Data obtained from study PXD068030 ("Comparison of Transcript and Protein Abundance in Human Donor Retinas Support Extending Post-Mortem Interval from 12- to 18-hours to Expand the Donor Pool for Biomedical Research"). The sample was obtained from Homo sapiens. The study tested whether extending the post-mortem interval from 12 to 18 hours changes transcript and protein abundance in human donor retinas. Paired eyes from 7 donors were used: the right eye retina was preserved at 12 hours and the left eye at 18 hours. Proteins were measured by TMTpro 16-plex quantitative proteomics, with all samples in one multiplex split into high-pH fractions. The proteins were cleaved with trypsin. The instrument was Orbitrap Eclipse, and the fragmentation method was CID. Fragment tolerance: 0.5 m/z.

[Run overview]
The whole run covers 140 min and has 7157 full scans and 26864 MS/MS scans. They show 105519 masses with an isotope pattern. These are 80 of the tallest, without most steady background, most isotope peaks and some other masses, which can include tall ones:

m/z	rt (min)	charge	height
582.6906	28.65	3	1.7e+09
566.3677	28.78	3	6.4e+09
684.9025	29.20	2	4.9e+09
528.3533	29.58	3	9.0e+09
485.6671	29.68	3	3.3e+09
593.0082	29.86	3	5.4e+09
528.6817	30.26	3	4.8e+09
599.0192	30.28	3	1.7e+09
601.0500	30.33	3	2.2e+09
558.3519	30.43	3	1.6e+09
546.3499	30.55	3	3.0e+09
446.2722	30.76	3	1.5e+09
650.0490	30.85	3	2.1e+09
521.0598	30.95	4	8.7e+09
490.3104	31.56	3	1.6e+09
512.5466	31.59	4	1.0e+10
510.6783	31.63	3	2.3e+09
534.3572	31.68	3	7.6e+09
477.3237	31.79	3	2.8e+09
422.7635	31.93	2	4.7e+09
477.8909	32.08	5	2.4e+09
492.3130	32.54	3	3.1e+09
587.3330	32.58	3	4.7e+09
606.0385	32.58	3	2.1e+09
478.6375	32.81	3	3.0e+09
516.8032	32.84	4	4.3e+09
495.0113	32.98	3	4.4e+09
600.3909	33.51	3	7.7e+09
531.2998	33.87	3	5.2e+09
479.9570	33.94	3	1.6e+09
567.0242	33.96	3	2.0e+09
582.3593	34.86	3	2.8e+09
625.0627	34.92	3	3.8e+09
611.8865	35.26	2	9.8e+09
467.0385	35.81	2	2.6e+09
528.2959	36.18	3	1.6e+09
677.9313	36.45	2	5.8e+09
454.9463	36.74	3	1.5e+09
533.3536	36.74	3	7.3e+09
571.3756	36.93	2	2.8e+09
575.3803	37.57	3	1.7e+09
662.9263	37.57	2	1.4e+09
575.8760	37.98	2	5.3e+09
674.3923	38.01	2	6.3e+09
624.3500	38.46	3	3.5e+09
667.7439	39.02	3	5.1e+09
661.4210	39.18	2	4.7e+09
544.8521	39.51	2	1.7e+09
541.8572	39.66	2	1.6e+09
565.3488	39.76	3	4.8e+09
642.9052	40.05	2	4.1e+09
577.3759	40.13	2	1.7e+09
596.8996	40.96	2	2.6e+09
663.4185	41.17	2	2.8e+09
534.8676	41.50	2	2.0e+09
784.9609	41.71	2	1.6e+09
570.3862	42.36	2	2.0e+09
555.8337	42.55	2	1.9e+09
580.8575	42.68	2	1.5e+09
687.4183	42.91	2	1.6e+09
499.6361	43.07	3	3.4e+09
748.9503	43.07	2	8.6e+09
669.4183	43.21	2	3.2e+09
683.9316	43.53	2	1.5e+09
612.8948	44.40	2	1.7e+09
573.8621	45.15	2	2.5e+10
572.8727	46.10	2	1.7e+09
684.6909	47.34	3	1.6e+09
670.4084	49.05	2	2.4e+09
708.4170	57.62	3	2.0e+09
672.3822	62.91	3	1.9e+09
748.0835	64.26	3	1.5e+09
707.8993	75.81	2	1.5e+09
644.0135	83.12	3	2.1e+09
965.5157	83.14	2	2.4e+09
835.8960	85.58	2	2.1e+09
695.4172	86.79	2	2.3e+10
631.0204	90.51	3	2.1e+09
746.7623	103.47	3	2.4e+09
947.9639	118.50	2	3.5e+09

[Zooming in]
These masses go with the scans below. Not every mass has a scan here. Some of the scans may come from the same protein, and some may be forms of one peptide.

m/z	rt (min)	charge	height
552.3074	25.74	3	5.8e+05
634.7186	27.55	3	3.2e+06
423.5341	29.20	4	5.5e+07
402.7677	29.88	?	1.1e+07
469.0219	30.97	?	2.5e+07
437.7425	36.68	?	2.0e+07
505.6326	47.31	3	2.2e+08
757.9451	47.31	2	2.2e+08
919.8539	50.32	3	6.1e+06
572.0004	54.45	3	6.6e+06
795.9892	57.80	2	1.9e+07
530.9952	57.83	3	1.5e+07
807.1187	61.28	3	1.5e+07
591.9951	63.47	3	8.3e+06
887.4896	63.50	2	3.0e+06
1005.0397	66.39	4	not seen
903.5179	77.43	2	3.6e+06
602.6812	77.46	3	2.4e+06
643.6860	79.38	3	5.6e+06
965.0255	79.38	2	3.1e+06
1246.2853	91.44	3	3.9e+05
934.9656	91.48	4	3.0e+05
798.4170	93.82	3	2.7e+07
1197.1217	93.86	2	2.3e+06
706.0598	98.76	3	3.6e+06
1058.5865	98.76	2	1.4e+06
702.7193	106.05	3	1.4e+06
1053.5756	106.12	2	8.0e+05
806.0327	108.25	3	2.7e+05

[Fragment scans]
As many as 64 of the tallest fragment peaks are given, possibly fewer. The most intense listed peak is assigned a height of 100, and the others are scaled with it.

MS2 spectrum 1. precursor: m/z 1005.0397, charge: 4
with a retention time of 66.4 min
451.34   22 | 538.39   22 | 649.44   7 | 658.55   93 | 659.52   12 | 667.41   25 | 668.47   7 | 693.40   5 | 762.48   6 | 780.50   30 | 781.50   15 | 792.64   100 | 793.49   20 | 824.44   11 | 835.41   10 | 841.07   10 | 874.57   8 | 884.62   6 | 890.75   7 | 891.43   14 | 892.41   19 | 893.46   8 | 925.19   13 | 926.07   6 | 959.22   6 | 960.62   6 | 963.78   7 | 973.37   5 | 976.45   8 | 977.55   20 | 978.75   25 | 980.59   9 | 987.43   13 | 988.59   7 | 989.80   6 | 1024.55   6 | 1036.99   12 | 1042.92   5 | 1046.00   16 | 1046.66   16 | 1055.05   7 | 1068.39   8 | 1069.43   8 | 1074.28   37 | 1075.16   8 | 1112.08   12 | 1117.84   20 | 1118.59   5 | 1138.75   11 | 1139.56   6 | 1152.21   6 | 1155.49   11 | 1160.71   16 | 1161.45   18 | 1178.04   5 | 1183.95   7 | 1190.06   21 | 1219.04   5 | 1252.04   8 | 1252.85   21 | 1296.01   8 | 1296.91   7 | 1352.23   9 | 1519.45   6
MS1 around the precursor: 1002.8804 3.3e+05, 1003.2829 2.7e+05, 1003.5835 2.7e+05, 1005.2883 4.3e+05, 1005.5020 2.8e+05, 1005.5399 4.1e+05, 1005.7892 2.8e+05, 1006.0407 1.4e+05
Sequence: [TMTpro]-TGQEYK[TMTpro]PGNPPAEIGQNISSNSSASILESK[TMTpro] picked at isotope +1 [weak]; or [TMTpro]-TGQEYK[TMTpro]PGNPPAEIGQN[Deamidated]ISSNSSASILESK[TMTpro] [very weak]; or [TMTpro]-TGQEYK[TMTpro]PGN[Deamidated]PPAEIGQNISSNSSASILESK[TMTpro] [very weak]; or [TMTpro]-TGQEYK[TMTpro]PGNPPAEIGQNISSN[Deamidated]SSASILESK[TMTpro] [very weak]
Fragment assignments (first sequence): 792.64 b9^2, 658.55 b6^2, 1074.28 b15^2, 780.50 y4, 667.41 y3, 451.34 y1, 538.39 y2, 1046.00 b14^2, 781.50 y4 M+1, 925.19 b12^2, 1138.75 y8 or b16^2, 841.07 b10^2, 980.59 y6, 1296.01 b19^2, 649.44 y3-H2O, 668.47 y3 M+1, 762.48 y4-H2O

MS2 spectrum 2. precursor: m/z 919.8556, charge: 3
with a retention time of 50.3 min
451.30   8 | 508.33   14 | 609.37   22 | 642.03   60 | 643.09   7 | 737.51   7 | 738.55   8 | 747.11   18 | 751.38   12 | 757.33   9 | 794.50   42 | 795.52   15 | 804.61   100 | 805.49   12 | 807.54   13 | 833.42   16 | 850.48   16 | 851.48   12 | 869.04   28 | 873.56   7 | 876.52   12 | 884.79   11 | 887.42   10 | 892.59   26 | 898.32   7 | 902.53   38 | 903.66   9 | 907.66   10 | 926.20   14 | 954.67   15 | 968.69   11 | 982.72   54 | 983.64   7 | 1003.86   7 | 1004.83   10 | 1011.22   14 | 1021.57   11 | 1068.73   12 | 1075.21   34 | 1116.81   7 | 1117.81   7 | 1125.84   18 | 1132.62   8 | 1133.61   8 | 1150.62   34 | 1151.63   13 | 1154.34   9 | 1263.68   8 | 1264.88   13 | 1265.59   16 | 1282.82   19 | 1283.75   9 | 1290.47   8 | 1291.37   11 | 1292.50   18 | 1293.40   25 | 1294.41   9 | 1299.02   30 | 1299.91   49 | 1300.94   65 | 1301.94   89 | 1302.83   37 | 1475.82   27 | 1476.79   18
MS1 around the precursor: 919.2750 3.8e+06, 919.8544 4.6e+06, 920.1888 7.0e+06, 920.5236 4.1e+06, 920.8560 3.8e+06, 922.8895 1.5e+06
Sequence: [TMTpro]-STEEVK[TMTpro]PIDENLGQTGK[TMTpro] [very strong]
Fragment assignments: 804.61 b9^2, 642.03 b6^2, 982.72 b12^2, 794.50 y5, 1075.21 b14^2, 1150.62 y8, 869.04 b10^2, 1475.82 y11, 609.37 y3, 1282.82 b6, 1125.84 b15^2, 1476.79 y11 M+1, 747.11 b8^2, 850.48 b5, 1265.59 y9, 954.67 y12^2, 795.52 y5 M+1, 1011.22 b13^2, 926.20 b11^2, 508.33 y2, 1151.63 y8 M+1, 1068.73 y14^2, 751.38 b4, 1021.57 y7, 907.66 y6, 1154.34 b16^2, 1283.75 b6 M+1, 1133.61 y15^2 or y8-NH3, 451.30 y1, 1132.62 y8-H2O, 737.51 y4, 1116.81 b15-H2O^2

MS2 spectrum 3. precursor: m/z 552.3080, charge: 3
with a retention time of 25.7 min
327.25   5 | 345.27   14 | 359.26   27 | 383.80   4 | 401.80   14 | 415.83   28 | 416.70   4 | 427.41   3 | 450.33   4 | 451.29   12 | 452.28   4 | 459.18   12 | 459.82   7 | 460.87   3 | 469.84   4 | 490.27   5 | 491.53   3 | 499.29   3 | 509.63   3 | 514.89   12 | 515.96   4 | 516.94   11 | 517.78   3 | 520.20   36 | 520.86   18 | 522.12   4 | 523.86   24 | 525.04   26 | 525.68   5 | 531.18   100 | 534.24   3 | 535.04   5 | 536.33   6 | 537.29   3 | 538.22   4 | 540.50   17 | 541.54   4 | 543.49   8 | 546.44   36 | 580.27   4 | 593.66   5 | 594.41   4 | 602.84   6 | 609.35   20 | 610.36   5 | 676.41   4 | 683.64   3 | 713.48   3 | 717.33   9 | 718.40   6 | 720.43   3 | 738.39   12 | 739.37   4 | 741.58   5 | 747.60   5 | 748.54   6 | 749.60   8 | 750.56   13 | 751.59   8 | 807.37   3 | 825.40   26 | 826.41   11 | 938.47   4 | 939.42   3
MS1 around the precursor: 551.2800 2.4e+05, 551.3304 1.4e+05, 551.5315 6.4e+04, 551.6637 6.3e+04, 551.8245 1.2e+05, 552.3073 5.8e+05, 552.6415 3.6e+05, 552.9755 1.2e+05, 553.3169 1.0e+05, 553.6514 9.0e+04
Sequence: [TMTpro]-M[Oxidation]QHLSEGTK[TMTpro] [very strong]
Fragment assignments: 546.44 prec-H2O^3, 415.83 b4^2, 359.26 b3^2 or y7^3, 825.40 y5, 523.86 b6^2, 609.35 y3, 451.29 y1, 738.39 y4, 459.18 b5^2, 514.89 b6-H2O^2, 826.41 y5 M+1, 717.33 b3, 543.49 b7-H2O^2, 610.36 y3 M+1, 469.84 y6^2, 580.27 b2, 739.37 y4 M+1, 938.47 y6, 939.42 y6 M+1

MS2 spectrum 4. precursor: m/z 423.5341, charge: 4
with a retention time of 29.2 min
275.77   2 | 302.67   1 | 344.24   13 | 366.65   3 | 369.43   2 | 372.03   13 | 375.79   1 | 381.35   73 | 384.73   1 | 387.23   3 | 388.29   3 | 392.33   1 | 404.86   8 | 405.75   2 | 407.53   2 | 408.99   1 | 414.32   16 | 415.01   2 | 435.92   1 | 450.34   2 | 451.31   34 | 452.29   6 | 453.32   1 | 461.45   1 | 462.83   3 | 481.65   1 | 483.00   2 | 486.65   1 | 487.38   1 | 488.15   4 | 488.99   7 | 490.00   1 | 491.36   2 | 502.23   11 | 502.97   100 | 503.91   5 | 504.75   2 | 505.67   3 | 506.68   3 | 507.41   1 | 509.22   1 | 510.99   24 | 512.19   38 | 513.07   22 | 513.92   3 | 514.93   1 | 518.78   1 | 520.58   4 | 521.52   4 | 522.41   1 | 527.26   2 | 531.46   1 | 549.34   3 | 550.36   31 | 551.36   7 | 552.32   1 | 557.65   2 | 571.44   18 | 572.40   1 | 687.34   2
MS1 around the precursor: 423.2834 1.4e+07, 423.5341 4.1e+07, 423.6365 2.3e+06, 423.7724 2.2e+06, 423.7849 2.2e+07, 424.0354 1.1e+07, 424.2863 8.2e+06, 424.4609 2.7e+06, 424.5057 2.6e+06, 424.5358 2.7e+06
Sequence: [TMTpro]-K[TMTpro]APVHVK[TMTpro] [very strong]
Fragment assignments: 502.97 b4^2, 381.35 b5^3, 451.31 y1, 550.36 y2, 571.44 b5^2, 414.32 b6^3, 344.24 y3^2, 404.86 b2^2, 551.36 y2 M+1, 452.29 y1 M+1

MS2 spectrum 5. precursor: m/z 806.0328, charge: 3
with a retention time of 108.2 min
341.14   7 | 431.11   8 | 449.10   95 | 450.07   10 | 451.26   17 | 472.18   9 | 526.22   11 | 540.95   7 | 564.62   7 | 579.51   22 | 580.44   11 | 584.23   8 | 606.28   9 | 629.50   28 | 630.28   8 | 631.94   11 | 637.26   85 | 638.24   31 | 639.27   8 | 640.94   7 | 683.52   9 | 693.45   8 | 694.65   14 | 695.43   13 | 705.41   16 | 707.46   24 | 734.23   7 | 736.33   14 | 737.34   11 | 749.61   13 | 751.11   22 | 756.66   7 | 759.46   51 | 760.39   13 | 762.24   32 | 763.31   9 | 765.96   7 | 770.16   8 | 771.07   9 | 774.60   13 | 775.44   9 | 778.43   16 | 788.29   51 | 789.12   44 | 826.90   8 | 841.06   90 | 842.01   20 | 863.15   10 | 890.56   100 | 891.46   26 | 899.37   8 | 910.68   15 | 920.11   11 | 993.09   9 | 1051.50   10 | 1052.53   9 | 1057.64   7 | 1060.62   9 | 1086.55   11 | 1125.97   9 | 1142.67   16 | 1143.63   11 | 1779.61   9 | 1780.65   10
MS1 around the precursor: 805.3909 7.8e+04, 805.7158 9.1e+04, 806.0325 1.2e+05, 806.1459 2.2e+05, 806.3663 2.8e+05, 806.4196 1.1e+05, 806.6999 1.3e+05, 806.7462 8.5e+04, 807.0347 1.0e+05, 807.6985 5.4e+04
Sequence: [TMTpro]-DNSNLYM[Oxidation]VMEYVPGGEMF [very weak]; or [TMTpro]-DNSNLYMVM[Oxidation]EYVPGGEMF [very weak]
These differ only in where the modification sits.
Fragment assignments (first sequence): 890.56 b12^2, 841.06 b11^2, 637.26 y6, 759.46 b10^2, 638.24 y6 M+1, 629.50 b8^2, 736.33 y7, 1051.50 b16-H2O^2, 1125.97 b17^2, 1060.62 b16^2, 899.37 y8

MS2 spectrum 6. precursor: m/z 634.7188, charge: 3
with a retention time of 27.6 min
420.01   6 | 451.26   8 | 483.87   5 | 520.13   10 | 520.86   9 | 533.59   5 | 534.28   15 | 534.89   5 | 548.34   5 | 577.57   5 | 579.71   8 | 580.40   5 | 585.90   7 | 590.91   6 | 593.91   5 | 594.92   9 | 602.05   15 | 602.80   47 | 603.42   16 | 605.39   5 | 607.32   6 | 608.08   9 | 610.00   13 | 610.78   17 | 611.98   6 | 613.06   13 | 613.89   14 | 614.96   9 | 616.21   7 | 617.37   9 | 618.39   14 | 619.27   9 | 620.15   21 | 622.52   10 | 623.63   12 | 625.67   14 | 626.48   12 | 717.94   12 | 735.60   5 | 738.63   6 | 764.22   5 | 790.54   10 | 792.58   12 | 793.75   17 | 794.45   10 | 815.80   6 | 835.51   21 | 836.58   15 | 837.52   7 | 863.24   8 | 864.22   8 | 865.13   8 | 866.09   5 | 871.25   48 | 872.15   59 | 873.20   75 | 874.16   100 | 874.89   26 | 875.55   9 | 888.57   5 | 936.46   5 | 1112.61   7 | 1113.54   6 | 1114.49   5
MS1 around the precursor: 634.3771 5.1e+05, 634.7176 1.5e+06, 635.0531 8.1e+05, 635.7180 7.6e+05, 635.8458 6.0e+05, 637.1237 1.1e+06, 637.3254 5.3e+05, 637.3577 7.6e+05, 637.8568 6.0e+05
Sequence: [TMTpro]-K[TMTpro]TQTPAAQPVPR [strong]
Fragment assignments: 835.51 y8, 534.28 b4^2, 618.39 b6^2, 717.94 b8^2, 451.26 y4-NH3, 483.87 b3^2, 936.46 y9

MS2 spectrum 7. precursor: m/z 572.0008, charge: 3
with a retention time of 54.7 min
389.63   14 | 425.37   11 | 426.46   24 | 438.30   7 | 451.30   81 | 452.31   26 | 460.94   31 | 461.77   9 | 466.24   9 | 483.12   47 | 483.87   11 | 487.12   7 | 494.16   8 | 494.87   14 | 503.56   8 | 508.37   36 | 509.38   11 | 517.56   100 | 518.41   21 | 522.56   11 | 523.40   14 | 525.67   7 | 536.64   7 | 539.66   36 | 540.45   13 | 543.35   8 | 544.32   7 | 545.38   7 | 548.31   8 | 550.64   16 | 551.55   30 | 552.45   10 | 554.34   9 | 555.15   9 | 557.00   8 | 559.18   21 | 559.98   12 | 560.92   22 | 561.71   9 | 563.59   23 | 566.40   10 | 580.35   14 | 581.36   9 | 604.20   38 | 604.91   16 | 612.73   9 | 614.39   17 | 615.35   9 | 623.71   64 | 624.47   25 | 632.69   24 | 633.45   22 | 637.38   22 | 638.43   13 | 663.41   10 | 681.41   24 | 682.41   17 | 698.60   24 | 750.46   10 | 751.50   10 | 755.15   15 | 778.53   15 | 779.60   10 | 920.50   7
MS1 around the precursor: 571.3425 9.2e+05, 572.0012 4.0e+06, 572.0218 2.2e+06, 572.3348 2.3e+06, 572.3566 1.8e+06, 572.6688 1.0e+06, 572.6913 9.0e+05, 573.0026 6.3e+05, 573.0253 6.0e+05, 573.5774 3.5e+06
Sequence: [TMTpro]-SDGTIAAITEK[TMTpro] [very strong]
Fragment assignments: 517.56 b8^2, 451.30 y1, 604.20 y9^2, 508.37 b8-H2O^2, 460.94 b7^2, 452.31 y1 M+1, 681.41 y3, 778.53 b5, 389.63 b5^2, 580.35 y2, 425.37 b6^2, 663.41 y3-H2O, 920.50 b7, 525.67 y7^2

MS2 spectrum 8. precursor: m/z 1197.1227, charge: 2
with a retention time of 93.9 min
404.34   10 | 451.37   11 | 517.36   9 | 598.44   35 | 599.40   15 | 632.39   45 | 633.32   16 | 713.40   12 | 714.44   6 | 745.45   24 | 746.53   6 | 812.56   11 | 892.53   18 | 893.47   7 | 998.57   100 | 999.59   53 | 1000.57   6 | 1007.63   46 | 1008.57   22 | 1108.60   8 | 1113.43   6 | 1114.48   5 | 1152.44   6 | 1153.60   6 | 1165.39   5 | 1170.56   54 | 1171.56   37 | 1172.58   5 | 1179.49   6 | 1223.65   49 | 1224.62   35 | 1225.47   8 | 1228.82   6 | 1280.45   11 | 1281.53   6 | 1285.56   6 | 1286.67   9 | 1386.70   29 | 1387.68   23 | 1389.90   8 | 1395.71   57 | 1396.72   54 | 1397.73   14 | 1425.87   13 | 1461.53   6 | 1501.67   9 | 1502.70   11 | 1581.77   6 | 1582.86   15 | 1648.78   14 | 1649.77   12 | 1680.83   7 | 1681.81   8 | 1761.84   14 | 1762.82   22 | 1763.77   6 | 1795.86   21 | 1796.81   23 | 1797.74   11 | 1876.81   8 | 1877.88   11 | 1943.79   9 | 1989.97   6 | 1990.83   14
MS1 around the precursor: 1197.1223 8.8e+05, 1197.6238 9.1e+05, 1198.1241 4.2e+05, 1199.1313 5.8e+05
Sequence: [TMTpro]-VIDIFDTDGN[Deamidated]GEVDFK[TMTpro] [very strong]
Fragment assignments: 998.57 y6, 1395.71 b10, 1396.72 b10 M+1, 1170.56 y8, 999.59 y6 M+1, 1223.65 b8, 1007.63 b6, 632.39 b3, 1171.56 y8 M+1, 598.44 y2, 1224.62 b8 M+1, 1386.70 y10, 745.45 b4, 1796.81 b14 M+1, 1387.68 y10 M+1, 1008.57 b6 M+1, 1795.86 b14, 892.53 b5, 633.32 b3 M+1, 599.40 y2 M+1, 1648.78 y12, 1761.84 y13, 713.40 y3, 1649.77 y12 M+1, 451.37 y1, 812.56 y4, 1877.88 y14 M+1, 404.34 b1, 1501.67 y11, 517.36 b2, 1681.81 b13 M+1, 1108.60 b7, 1876.81 y14, 893.47 b5 M+1, 1680.83 b13, 1285.56 y9, 746.53 b4 M+1, 714.44 y3 M+1, 1581.77 b12, 1989.97 y15, 1153.60 y8-NH3, 1113.43 y7, 1152.44 y8-H2O

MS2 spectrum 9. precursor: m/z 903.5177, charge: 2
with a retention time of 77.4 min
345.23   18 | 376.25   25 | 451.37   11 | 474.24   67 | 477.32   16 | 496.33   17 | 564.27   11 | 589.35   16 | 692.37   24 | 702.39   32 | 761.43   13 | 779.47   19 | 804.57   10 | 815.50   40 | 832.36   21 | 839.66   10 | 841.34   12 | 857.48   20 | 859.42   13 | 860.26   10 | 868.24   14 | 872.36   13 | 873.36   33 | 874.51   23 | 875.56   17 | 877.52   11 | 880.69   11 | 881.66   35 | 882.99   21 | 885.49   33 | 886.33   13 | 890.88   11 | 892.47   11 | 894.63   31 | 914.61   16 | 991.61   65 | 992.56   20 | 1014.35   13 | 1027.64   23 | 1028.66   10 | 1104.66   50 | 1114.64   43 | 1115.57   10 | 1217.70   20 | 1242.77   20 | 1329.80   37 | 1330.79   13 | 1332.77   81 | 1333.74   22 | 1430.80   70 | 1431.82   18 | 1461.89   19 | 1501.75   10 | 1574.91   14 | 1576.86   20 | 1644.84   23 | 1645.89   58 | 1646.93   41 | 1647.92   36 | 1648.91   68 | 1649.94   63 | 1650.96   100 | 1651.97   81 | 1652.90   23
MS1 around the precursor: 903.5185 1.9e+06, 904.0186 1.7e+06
Sequence: [TMTpro]-ATSQSLVILDELGR [very strong]
Fragment assignments: 1332.77 b10, 1430.80 y13, 474.24 y4, 991.61 b7, 1104.66 b8, 1114.64 y10, 815.50 y7, 1329.80 y12, 702.39 y6, 894.63 prec-H2O^2, 376.25 b1, 692.37 b4, 1027.64 y9, 1333.74 b10 M+1, 1217.70 b9, 992.56 b7 M+1, 1242.77 y11, 1461.89 b11, 779.47 b5, 345.23 y3, 1431.82 y13 M+1, 477.32 b2, 914.61 y8, 589.35 y5, 1574.91 b12, 1330.79 y12 M+1, 761.43 b5-H2O, 564.27 b3, 892.47 b6, 1115.57 y10 M+1, 1028.66 y9 M+1

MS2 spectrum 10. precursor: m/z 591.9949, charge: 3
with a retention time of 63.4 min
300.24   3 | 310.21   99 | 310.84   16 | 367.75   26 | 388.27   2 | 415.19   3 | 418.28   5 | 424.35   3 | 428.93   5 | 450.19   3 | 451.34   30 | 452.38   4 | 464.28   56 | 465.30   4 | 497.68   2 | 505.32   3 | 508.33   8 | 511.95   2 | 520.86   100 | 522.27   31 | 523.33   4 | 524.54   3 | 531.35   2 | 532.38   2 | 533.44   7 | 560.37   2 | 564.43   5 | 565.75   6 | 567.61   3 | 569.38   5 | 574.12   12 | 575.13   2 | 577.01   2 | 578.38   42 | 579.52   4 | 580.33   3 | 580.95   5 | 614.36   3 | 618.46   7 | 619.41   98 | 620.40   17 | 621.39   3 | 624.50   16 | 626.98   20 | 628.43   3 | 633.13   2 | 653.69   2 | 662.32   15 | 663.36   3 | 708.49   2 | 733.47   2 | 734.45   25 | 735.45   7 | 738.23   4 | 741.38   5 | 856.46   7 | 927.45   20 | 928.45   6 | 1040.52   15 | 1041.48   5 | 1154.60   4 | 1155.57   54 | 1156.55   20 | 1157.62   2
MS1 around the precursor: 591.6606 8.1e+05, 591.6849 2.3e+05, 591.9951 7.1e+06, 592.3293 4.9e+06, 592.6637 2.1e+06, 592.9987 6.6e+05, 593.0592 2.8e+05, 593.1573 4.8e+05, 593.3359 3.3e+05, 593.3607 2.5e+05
Sequence: [TMTpro]-IC[Carbamidomethyl]YDALDPAK[TMTpro] [very strong]
Fragment assignments: 520.86 b6^2, 310.21 y3^2, 619.41 y3, 464.28 b5^2, 1155.57 b7, 578.38 b2 or b7^2, 522.27 y2, 451.34 y1, 367.75 y4^2, 734.45 y4, 927.45 b5, 626.98 b8^2, 1156.55 b7 M+1, 620.40 y3 M+1, 662.32 b9^2, 1040.52 b6, 508.33 y7-H2O^2, 856.46 b4, 735.45 y4 M+1, 928.45 b5 M+1, 418.28 b1, 741.38 b3, 1041.48 b6 M+1, 452.38 y1 M+1, 523.33 y2 M+1, 505.32 y2-NH3, 424.35 y5^2, 560.37 b2-H2O

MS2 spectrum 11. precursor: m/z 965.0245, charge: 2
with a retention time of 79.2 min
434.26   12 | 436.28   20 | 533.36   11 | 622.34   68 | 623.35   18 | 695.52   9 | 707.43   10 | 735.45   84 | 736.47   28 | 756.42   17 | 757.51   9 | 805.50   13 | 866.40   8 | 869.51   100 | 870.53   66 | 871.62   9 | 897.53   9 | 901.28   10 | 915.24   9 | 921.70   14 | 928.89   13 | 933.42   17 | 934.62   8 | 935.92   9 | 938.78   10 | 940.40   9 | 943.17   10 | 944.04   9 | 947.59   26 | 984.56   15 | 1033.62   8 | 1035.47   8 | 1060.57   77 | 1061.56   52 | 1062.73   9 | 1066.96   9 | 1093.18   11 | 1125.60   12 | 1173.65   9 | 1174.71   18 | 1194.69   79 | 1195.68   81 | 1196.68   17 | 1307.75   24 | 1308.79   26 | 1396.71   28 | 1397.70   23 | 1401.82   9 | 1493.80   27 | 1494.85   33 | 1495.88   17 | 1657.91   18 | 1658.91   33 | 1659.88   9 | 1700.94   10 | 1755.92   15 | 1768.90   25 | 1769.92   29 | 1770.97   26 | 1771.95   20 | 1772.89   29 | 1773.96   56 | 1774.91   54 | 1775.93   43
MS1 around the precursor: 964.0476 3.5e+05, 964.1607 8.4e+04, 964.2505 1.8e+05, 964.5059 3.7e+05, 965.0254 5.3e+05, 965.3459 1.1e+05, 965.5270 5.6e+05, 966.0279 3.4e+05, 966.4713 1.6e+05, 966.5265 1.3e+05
Sequence: [TMTpro]-MGELPLDINIQEPR [very strong]
Fragment assignments: 869.51 y7, 735.45 b4, 1194.69 y10, 1060.57 b7, 622.34 b3, 870.53 y7 M+1, 1061.56 b7 M+1, 736.47 b4 M+1, 1493.80 y13, 1307.75 y11, 436.28 b1, 623.35 b3 M+1, 1657.91 b12, 756.42 y6, 984.56 y8, 707.43 a4, 1173.65 b8, 757.51 y6 M+1

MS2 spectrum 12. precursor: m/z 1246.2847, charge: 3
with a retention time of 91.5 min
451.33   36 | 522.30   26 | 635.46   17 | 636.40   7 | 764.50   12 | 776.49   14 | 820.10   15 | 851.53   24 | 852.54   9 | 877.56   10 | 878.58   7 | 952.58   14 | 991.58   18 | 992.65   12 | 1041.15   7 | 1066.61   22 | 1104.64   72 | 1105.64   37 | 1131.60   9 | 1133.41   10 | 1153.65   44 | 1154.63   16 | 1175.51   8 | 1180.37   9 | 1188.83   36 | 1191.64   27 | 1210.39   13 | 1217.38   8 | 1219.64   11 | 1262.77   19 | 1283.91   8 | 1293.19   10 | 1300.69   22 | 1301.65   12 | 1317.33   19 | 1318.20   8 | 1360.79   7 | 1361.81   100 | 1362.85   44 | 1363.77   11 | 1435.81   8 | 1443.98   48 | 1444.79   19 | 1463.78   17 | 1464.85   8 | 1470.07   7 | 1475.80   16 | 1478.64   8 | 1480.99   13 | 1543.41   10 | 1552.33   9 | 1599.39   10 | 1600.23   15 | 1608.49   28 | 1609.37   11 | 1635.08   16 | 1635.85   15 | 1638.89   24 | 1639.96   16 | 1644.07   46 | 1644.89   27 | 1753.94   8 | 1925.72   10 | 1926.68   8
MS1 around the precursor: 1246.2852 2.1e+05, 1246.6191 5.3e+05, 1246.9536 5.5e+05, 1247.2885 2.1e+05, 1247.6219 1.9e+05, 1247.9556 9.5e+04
Sequence: [TMTpro]-QETLTNISAVNYDFDEEYFSNTSELAK[TMTpro] [very strong]
Fragment assignments: 1361.81 b10, 1104.64 b7, 1443.98 b22^2, 1644.07 b26^2, 1153.65 y8, 1362.85 b10 M+1, 1105.64 b7 M+1, 451.33 y1, 1188.83 y17^2, 1608.49 b25^2, 1191.64 b8, 522.30 y2, 851.53 y5, 1638.89 b12, 1066.61 y7, 1300.69 y9, 1317.33 y20^2, 1262.77 b9, 991.58 b6, 635.46 y3, 1463.78 y10, 1154.63 y8 M+1, 1475.80 b11, 1639.96 b12 M+1, 820.10 b12^2, 952.58 y6, 776.49 b4, 1301.65 y9 M+1, 764.50 y4, 1599.39 b25-H2O^2, 877.56 b5 or b13^2, 1131.60 y16^2, 852.54 y5 M+1, 1753.94 b13, 1464.85 y10 M+1, 1041.15 y15-H2O^2, 636.40 y3 M+1

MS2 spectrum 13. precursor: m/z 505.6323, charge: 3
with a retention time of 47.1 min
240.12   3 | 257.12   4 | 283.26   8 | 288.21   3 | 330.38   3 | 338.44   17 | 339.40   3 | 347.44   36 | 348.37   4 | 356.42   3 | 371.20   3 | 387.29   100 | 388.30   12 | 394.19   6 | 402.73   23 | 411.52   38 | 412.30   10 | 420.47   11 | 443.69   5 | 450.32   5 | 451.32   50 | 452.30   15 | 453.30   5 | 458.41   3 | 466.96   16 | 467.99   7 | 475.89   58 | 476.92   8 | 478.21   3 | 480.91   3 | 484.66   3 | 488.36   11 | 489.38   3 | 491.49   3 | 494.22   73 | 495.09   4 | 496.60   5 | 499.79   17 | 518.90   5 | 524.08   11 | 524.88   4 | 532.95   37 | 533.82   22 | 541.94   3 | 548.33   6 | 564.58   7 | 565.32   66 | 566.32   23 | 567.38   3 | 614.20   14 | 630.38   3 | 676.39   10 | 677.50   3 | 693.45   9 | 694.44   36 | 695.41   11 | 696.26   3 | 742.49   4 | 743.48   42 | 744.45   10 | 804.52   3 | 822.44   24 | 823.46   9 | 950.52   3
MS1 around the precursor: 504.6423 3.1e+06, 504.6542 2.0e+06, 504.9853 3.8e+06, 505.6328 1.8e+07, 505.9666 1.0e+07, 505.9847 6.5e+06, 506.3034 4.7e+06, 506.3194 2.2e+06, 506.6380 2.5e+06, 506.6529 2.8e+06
Sequence: [TMTpro]-FLEQQNK[TMTpro] [strong]
Fragment assignments: 565.32 y2 or b2, 475.89 y5^2 or b5^2, 451.32 y1, 411.52 y4^2, 532.95 b6^2, 347.44 y3^2, 694.44 b3, 822.44 b4, 402.73 b4-H2O^2 or y4-NH3^2, 499.79 prec-H2O^3, 466.96 b5-H2O^2 or y5-H2O^2, 695.41 b3 M+1, 676.39 b3-H2O or y3-NH3, 823.46 b4 M+1, 693.45 y3, 283.26 y2^2 or b2^2

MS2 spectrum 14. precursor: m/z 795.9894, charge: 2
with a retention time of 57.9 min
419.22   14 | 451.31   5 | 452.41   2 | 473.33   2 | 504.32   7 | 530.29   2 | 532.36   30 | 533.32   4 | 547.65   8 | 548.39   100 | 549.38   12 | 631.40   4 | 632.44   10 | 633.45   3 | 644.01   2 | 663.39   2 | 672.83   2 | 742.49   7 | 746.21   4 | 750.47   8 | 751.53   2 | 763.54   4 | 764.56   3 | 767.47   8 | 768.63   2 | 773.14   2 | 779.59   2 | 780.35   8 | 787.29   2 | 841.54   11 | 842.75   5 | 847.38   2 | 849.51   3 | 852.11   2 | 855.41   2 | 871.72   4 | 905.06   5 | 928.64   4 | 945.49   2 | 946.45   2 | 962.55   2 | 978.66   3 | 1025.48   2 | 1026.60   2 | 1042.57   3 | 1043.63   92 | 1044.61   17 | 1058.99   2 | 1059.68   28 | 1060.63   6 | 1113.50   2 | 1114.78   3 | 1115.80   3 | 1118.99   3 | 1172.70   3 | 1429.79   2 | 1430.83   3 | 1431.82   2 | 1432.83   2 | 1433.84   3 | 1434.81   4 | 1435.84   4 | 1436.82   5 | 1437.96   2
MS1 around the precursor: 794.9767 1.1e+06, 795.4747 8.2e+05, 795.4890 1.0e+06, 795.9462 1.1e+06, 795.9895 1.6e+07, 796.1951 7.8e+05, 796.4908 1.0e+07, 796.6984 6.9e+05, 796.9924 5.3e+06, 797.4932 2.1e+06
Sequence: [TMTpro]-LNPDVLSPK[TMTpro] [strong]
Fragment assignments: 548.39 y2, 1043.63 b7, 532.36 b2, 1059.68 y7, 1044.61 b7 M+1, 549.38 y2 M+1, 504.32 a2, 1060.63 y7 M+1, 451.31 y1, 928.64 a6, 533.32 b2 M+1, 1042.57 y7-NH3, 945.49 y6-NH3, 1026.60 b7-NH3, 452.41 y1 M+1

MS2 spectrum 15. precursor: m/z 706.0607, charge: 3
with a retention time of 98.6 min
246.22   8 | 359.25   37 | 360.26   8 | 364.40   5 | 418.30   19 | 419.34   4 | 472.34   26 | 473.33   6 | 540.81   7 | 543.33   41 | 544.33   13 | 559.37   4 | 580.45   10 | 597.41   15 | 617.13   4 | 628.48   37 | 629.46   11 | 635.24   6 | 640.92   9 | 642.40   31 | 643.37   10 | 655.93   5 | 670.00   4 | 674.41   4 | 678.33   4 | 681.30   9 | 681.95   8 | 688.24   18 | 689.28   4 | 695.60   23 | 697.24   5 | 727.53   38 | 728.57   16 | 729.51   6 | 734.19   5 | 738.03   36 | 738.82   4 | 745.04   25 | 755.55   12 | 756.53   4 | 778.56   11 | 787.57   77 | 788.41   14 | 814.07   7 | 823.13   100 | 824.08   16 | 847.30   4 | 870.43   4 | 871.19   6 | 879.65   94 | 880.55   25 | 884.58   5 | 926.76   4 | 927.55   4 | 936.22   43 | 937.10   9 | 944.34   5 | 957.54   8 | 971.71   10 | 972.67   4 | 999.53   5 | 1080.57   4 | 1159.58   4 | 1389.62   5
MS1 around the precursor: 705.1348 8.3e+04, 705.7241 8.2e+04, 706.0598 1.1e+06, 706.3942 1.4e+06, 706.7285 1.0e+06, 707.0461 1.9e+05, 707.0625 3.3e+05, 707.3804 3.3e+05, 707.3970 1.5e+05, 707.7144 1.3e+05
Sequence: [TMTpro]-LPIVN[Deamidated]DC[Carbamidomethyl]DELVAIIAR [strong]
Fragment assignments: 823.13 b12^2, 879.65 b13^2, 787.57 b11^2, 936.22 b14^2, 543.33 y5, 727.53 b4, 628.48 b3, 359.25 y3, 738.03 b10^2, 642.40 y6, 472.34 y4, 745.04 y13^2, 695.60 y12^2, 418.30 b1, 728.57 b4 M+1, 544.33 y5 M+1, 755.55 y7, 778.56 b11-H2O^2, 629.46 b3 M+1, 643.37 y6 M+1, 971.71 b15^2, 580.45 y10^2, 681.30 b9^2, 957.54 b6, 246.22 y2, 360.26 y3 M+1, 814.07 b12-H2O^2, 473.33 y4 M+1, 884.58 y8, 999.53 y9, 1389.62 y12, 756.53 y7 M+1, 419.34 b1 M+1, 1159.58 y10

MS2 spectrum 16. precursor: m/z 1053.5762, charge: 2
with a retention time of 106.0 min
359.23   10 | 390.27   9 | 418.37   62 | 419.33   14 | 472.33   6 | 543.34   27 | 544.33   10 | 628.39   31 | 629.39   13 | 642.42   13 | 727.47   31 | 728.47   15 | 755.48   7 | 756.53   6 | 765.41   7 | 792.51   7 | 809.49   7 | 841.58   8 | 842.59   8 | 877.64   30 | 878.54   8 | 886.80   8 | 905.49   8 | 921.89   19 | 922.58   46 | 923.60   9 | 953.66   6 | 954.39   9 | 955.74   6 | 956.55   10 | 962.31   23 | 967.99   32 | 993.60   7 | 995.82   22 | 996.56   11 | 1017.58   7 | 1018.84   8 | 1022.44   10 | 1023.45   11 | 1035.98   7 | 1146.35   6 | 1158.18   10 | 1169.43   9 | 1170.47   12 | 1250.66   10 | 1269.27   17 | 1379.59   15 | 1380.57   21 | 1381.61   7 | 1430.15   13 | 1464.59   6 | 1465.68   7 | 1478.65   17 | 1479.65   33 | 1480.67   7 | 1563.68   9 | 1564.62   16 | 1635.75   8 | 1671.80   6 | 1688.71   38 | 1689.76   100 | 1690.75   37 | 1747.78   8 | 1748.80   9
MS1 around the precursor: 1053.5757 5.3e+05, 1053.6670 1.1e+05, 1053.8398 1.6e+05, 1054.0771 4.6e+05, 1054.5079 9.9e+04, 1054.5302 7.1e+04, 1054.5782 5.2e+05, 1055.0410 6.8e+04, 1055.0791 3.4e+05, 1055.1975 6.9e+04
Against scan 15, this peptide measures about 10.02 Da lighter. Shared peaks include that scan's b1, b3, b4, y3, y4, y5, y6 and y7. Moved by the same mass: scan 15's y12 to 1379.59.
Sequence: [TMTpro]-LPIVNDC[Trioxidation]DELVAIIAR [strong]
Fragment assignments: 418.37 b1, 1688.71 y15, 628.39 b3, 727.47 b4, 543.34 y5, 1478.65 y13, 1379.59 y12, 728.47 b4 M+1, 419.33 b1 M+1, 642.42 y6, 629.39 b3 M+1, 956.55 b6, 359.23 y3, 544.33 y5 M+1, 1563.68 b11, 390.27 a1, 1748.80 b13 M+1, 1747.78 b13, 841.58 b5, 1465.68 b10 M+1, 755.48 y7, 1671.80 y15-NH3, 1464.59 b10, 472.33 y4

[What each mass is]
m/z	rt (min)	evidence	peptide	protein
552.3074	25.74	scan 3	[TMTpro]-M[Oxidation]QHLSEGTK[TMTpro]	ACBD5
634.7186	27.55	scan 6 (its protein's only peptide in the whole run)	[TMTpro]-K[TMTpro]TQTPAAQPVPR	CDC73 (rests on one peptide)
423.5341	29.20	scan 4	[TMTpro]-K[TMTpro]APVHVK[TMTpro]	EPRS1
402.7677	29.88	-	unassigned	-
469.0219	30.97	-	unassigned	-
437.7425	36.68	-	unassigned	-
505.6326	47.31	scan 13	[TMTpro]-FLEQQNK[TMTpro]	-
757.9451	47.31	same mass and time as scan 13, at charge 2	[TMTpro]-FLEQQNK[TMTpro]	-
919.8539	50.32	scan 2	[TMTpro]-STEEVK[TMTpro]PIDENLGQTGK[TMTpro]	ACBD5
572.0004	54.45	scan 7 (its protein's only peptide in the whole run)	[TMTpro]-SDGTIAAITEK[TMTpro]	SLC6A11 (rests on one peptide)
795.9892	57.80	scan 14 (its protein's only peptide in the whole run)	[TMTpro]-LNPDVLSPK[TMTpro]	CYP11B2 (rests on one peptide)
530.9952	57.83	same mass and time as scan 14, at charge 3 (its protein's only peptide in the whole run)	[TMTpro]-LNPDVLSPK[TMTpro]	CYP11B2 (rests on one peptide)
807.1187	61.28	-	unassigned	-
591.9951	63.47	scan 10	[TMTpro]-IC[Carbamidomethyl]YDALDPAK[TMTpro]	PRPH2
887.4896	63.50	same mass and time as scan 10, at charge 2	[TMTpro]-IC[Carbamidomethyl]YDALDPAK[TMTpro]	PRPH2
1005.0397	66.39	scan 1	[TMTpro]-TGQEYK[TMTpro]PGNPPAEIGQNISSNSSASILESK[TMTpro] picked at isotope +1 (only a guess)	EPRS1, if the peptide is right
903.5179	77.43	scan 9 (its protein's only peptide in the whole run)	[TMTpro]-ATSQSLVILDELGR	MSH3 (rests on one peptide)
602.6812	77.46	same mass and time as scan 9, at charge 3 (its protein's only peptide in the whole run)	[TMTpro]-ATSQSLVILDELGR	MSH3 (rests on one peptide)
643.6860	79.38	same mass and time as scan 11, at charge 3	[TMTpro]-MGELPLDINIQEPR	SFXN3
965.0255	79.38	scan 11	[TMTpro]-MGELPLDINIQEPR	SFXN3
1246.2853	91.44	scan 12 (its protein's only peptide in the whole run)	[TMTpro]-QETLTNISAVNYDFDEEYFSNTSELAK[TMTpro]	DAPK3 (rests on one peptide)
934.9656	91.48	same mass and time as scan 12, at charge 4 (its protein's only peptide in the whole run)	[TMTpro]-QETLTNISAVNYDFDEEYFSNTSELAK[TMTpro]	DAPK3 (rests on one peptide)
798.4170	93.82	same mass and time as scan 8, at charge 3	[TMTpro]-VIDIFDTDGN[Deamidated]GEVDFK[TMTpro]	PPP3R1
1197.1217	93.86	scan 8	[TMTpro]-VIDIFDTDGN[Deamidated]GEVDFK[TMTpro]	PPP3R1
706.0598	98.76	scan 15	[TMTpro]-LPIVN[Deamidated]DC[Carbamidomethyl]DELVAIIAR	IMPDH1
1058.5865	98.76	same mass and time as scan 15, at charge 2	[TMTpro]-LPIVN[Deamidated]DC[Carbamidomethyl]DELVAIIAR	IMPDH1
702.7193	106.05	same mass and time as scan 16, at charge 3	[TMTpro]-LPIVNDC[Trioxidation]DELVAIIAR	IMPDH1
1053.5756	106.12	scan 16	[TMTpro]-LPIVNDC[Trioxidation]DELVAIIAR	IMPDH1
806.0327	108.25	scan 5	[TMTpro]-DNSNLYM[Oxidation]VMEYVPGGEMF (only a guess)	PRKACA (or a close relative), if the peptide is right

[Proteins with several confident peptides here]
- Scans 2 and 3: 2 peptides of Acyl-CoA-binding domain-containing protein 5 (ACBD5, Q5T8D3). These scans cover residues 262-278 and 414-422 of its 534 residues.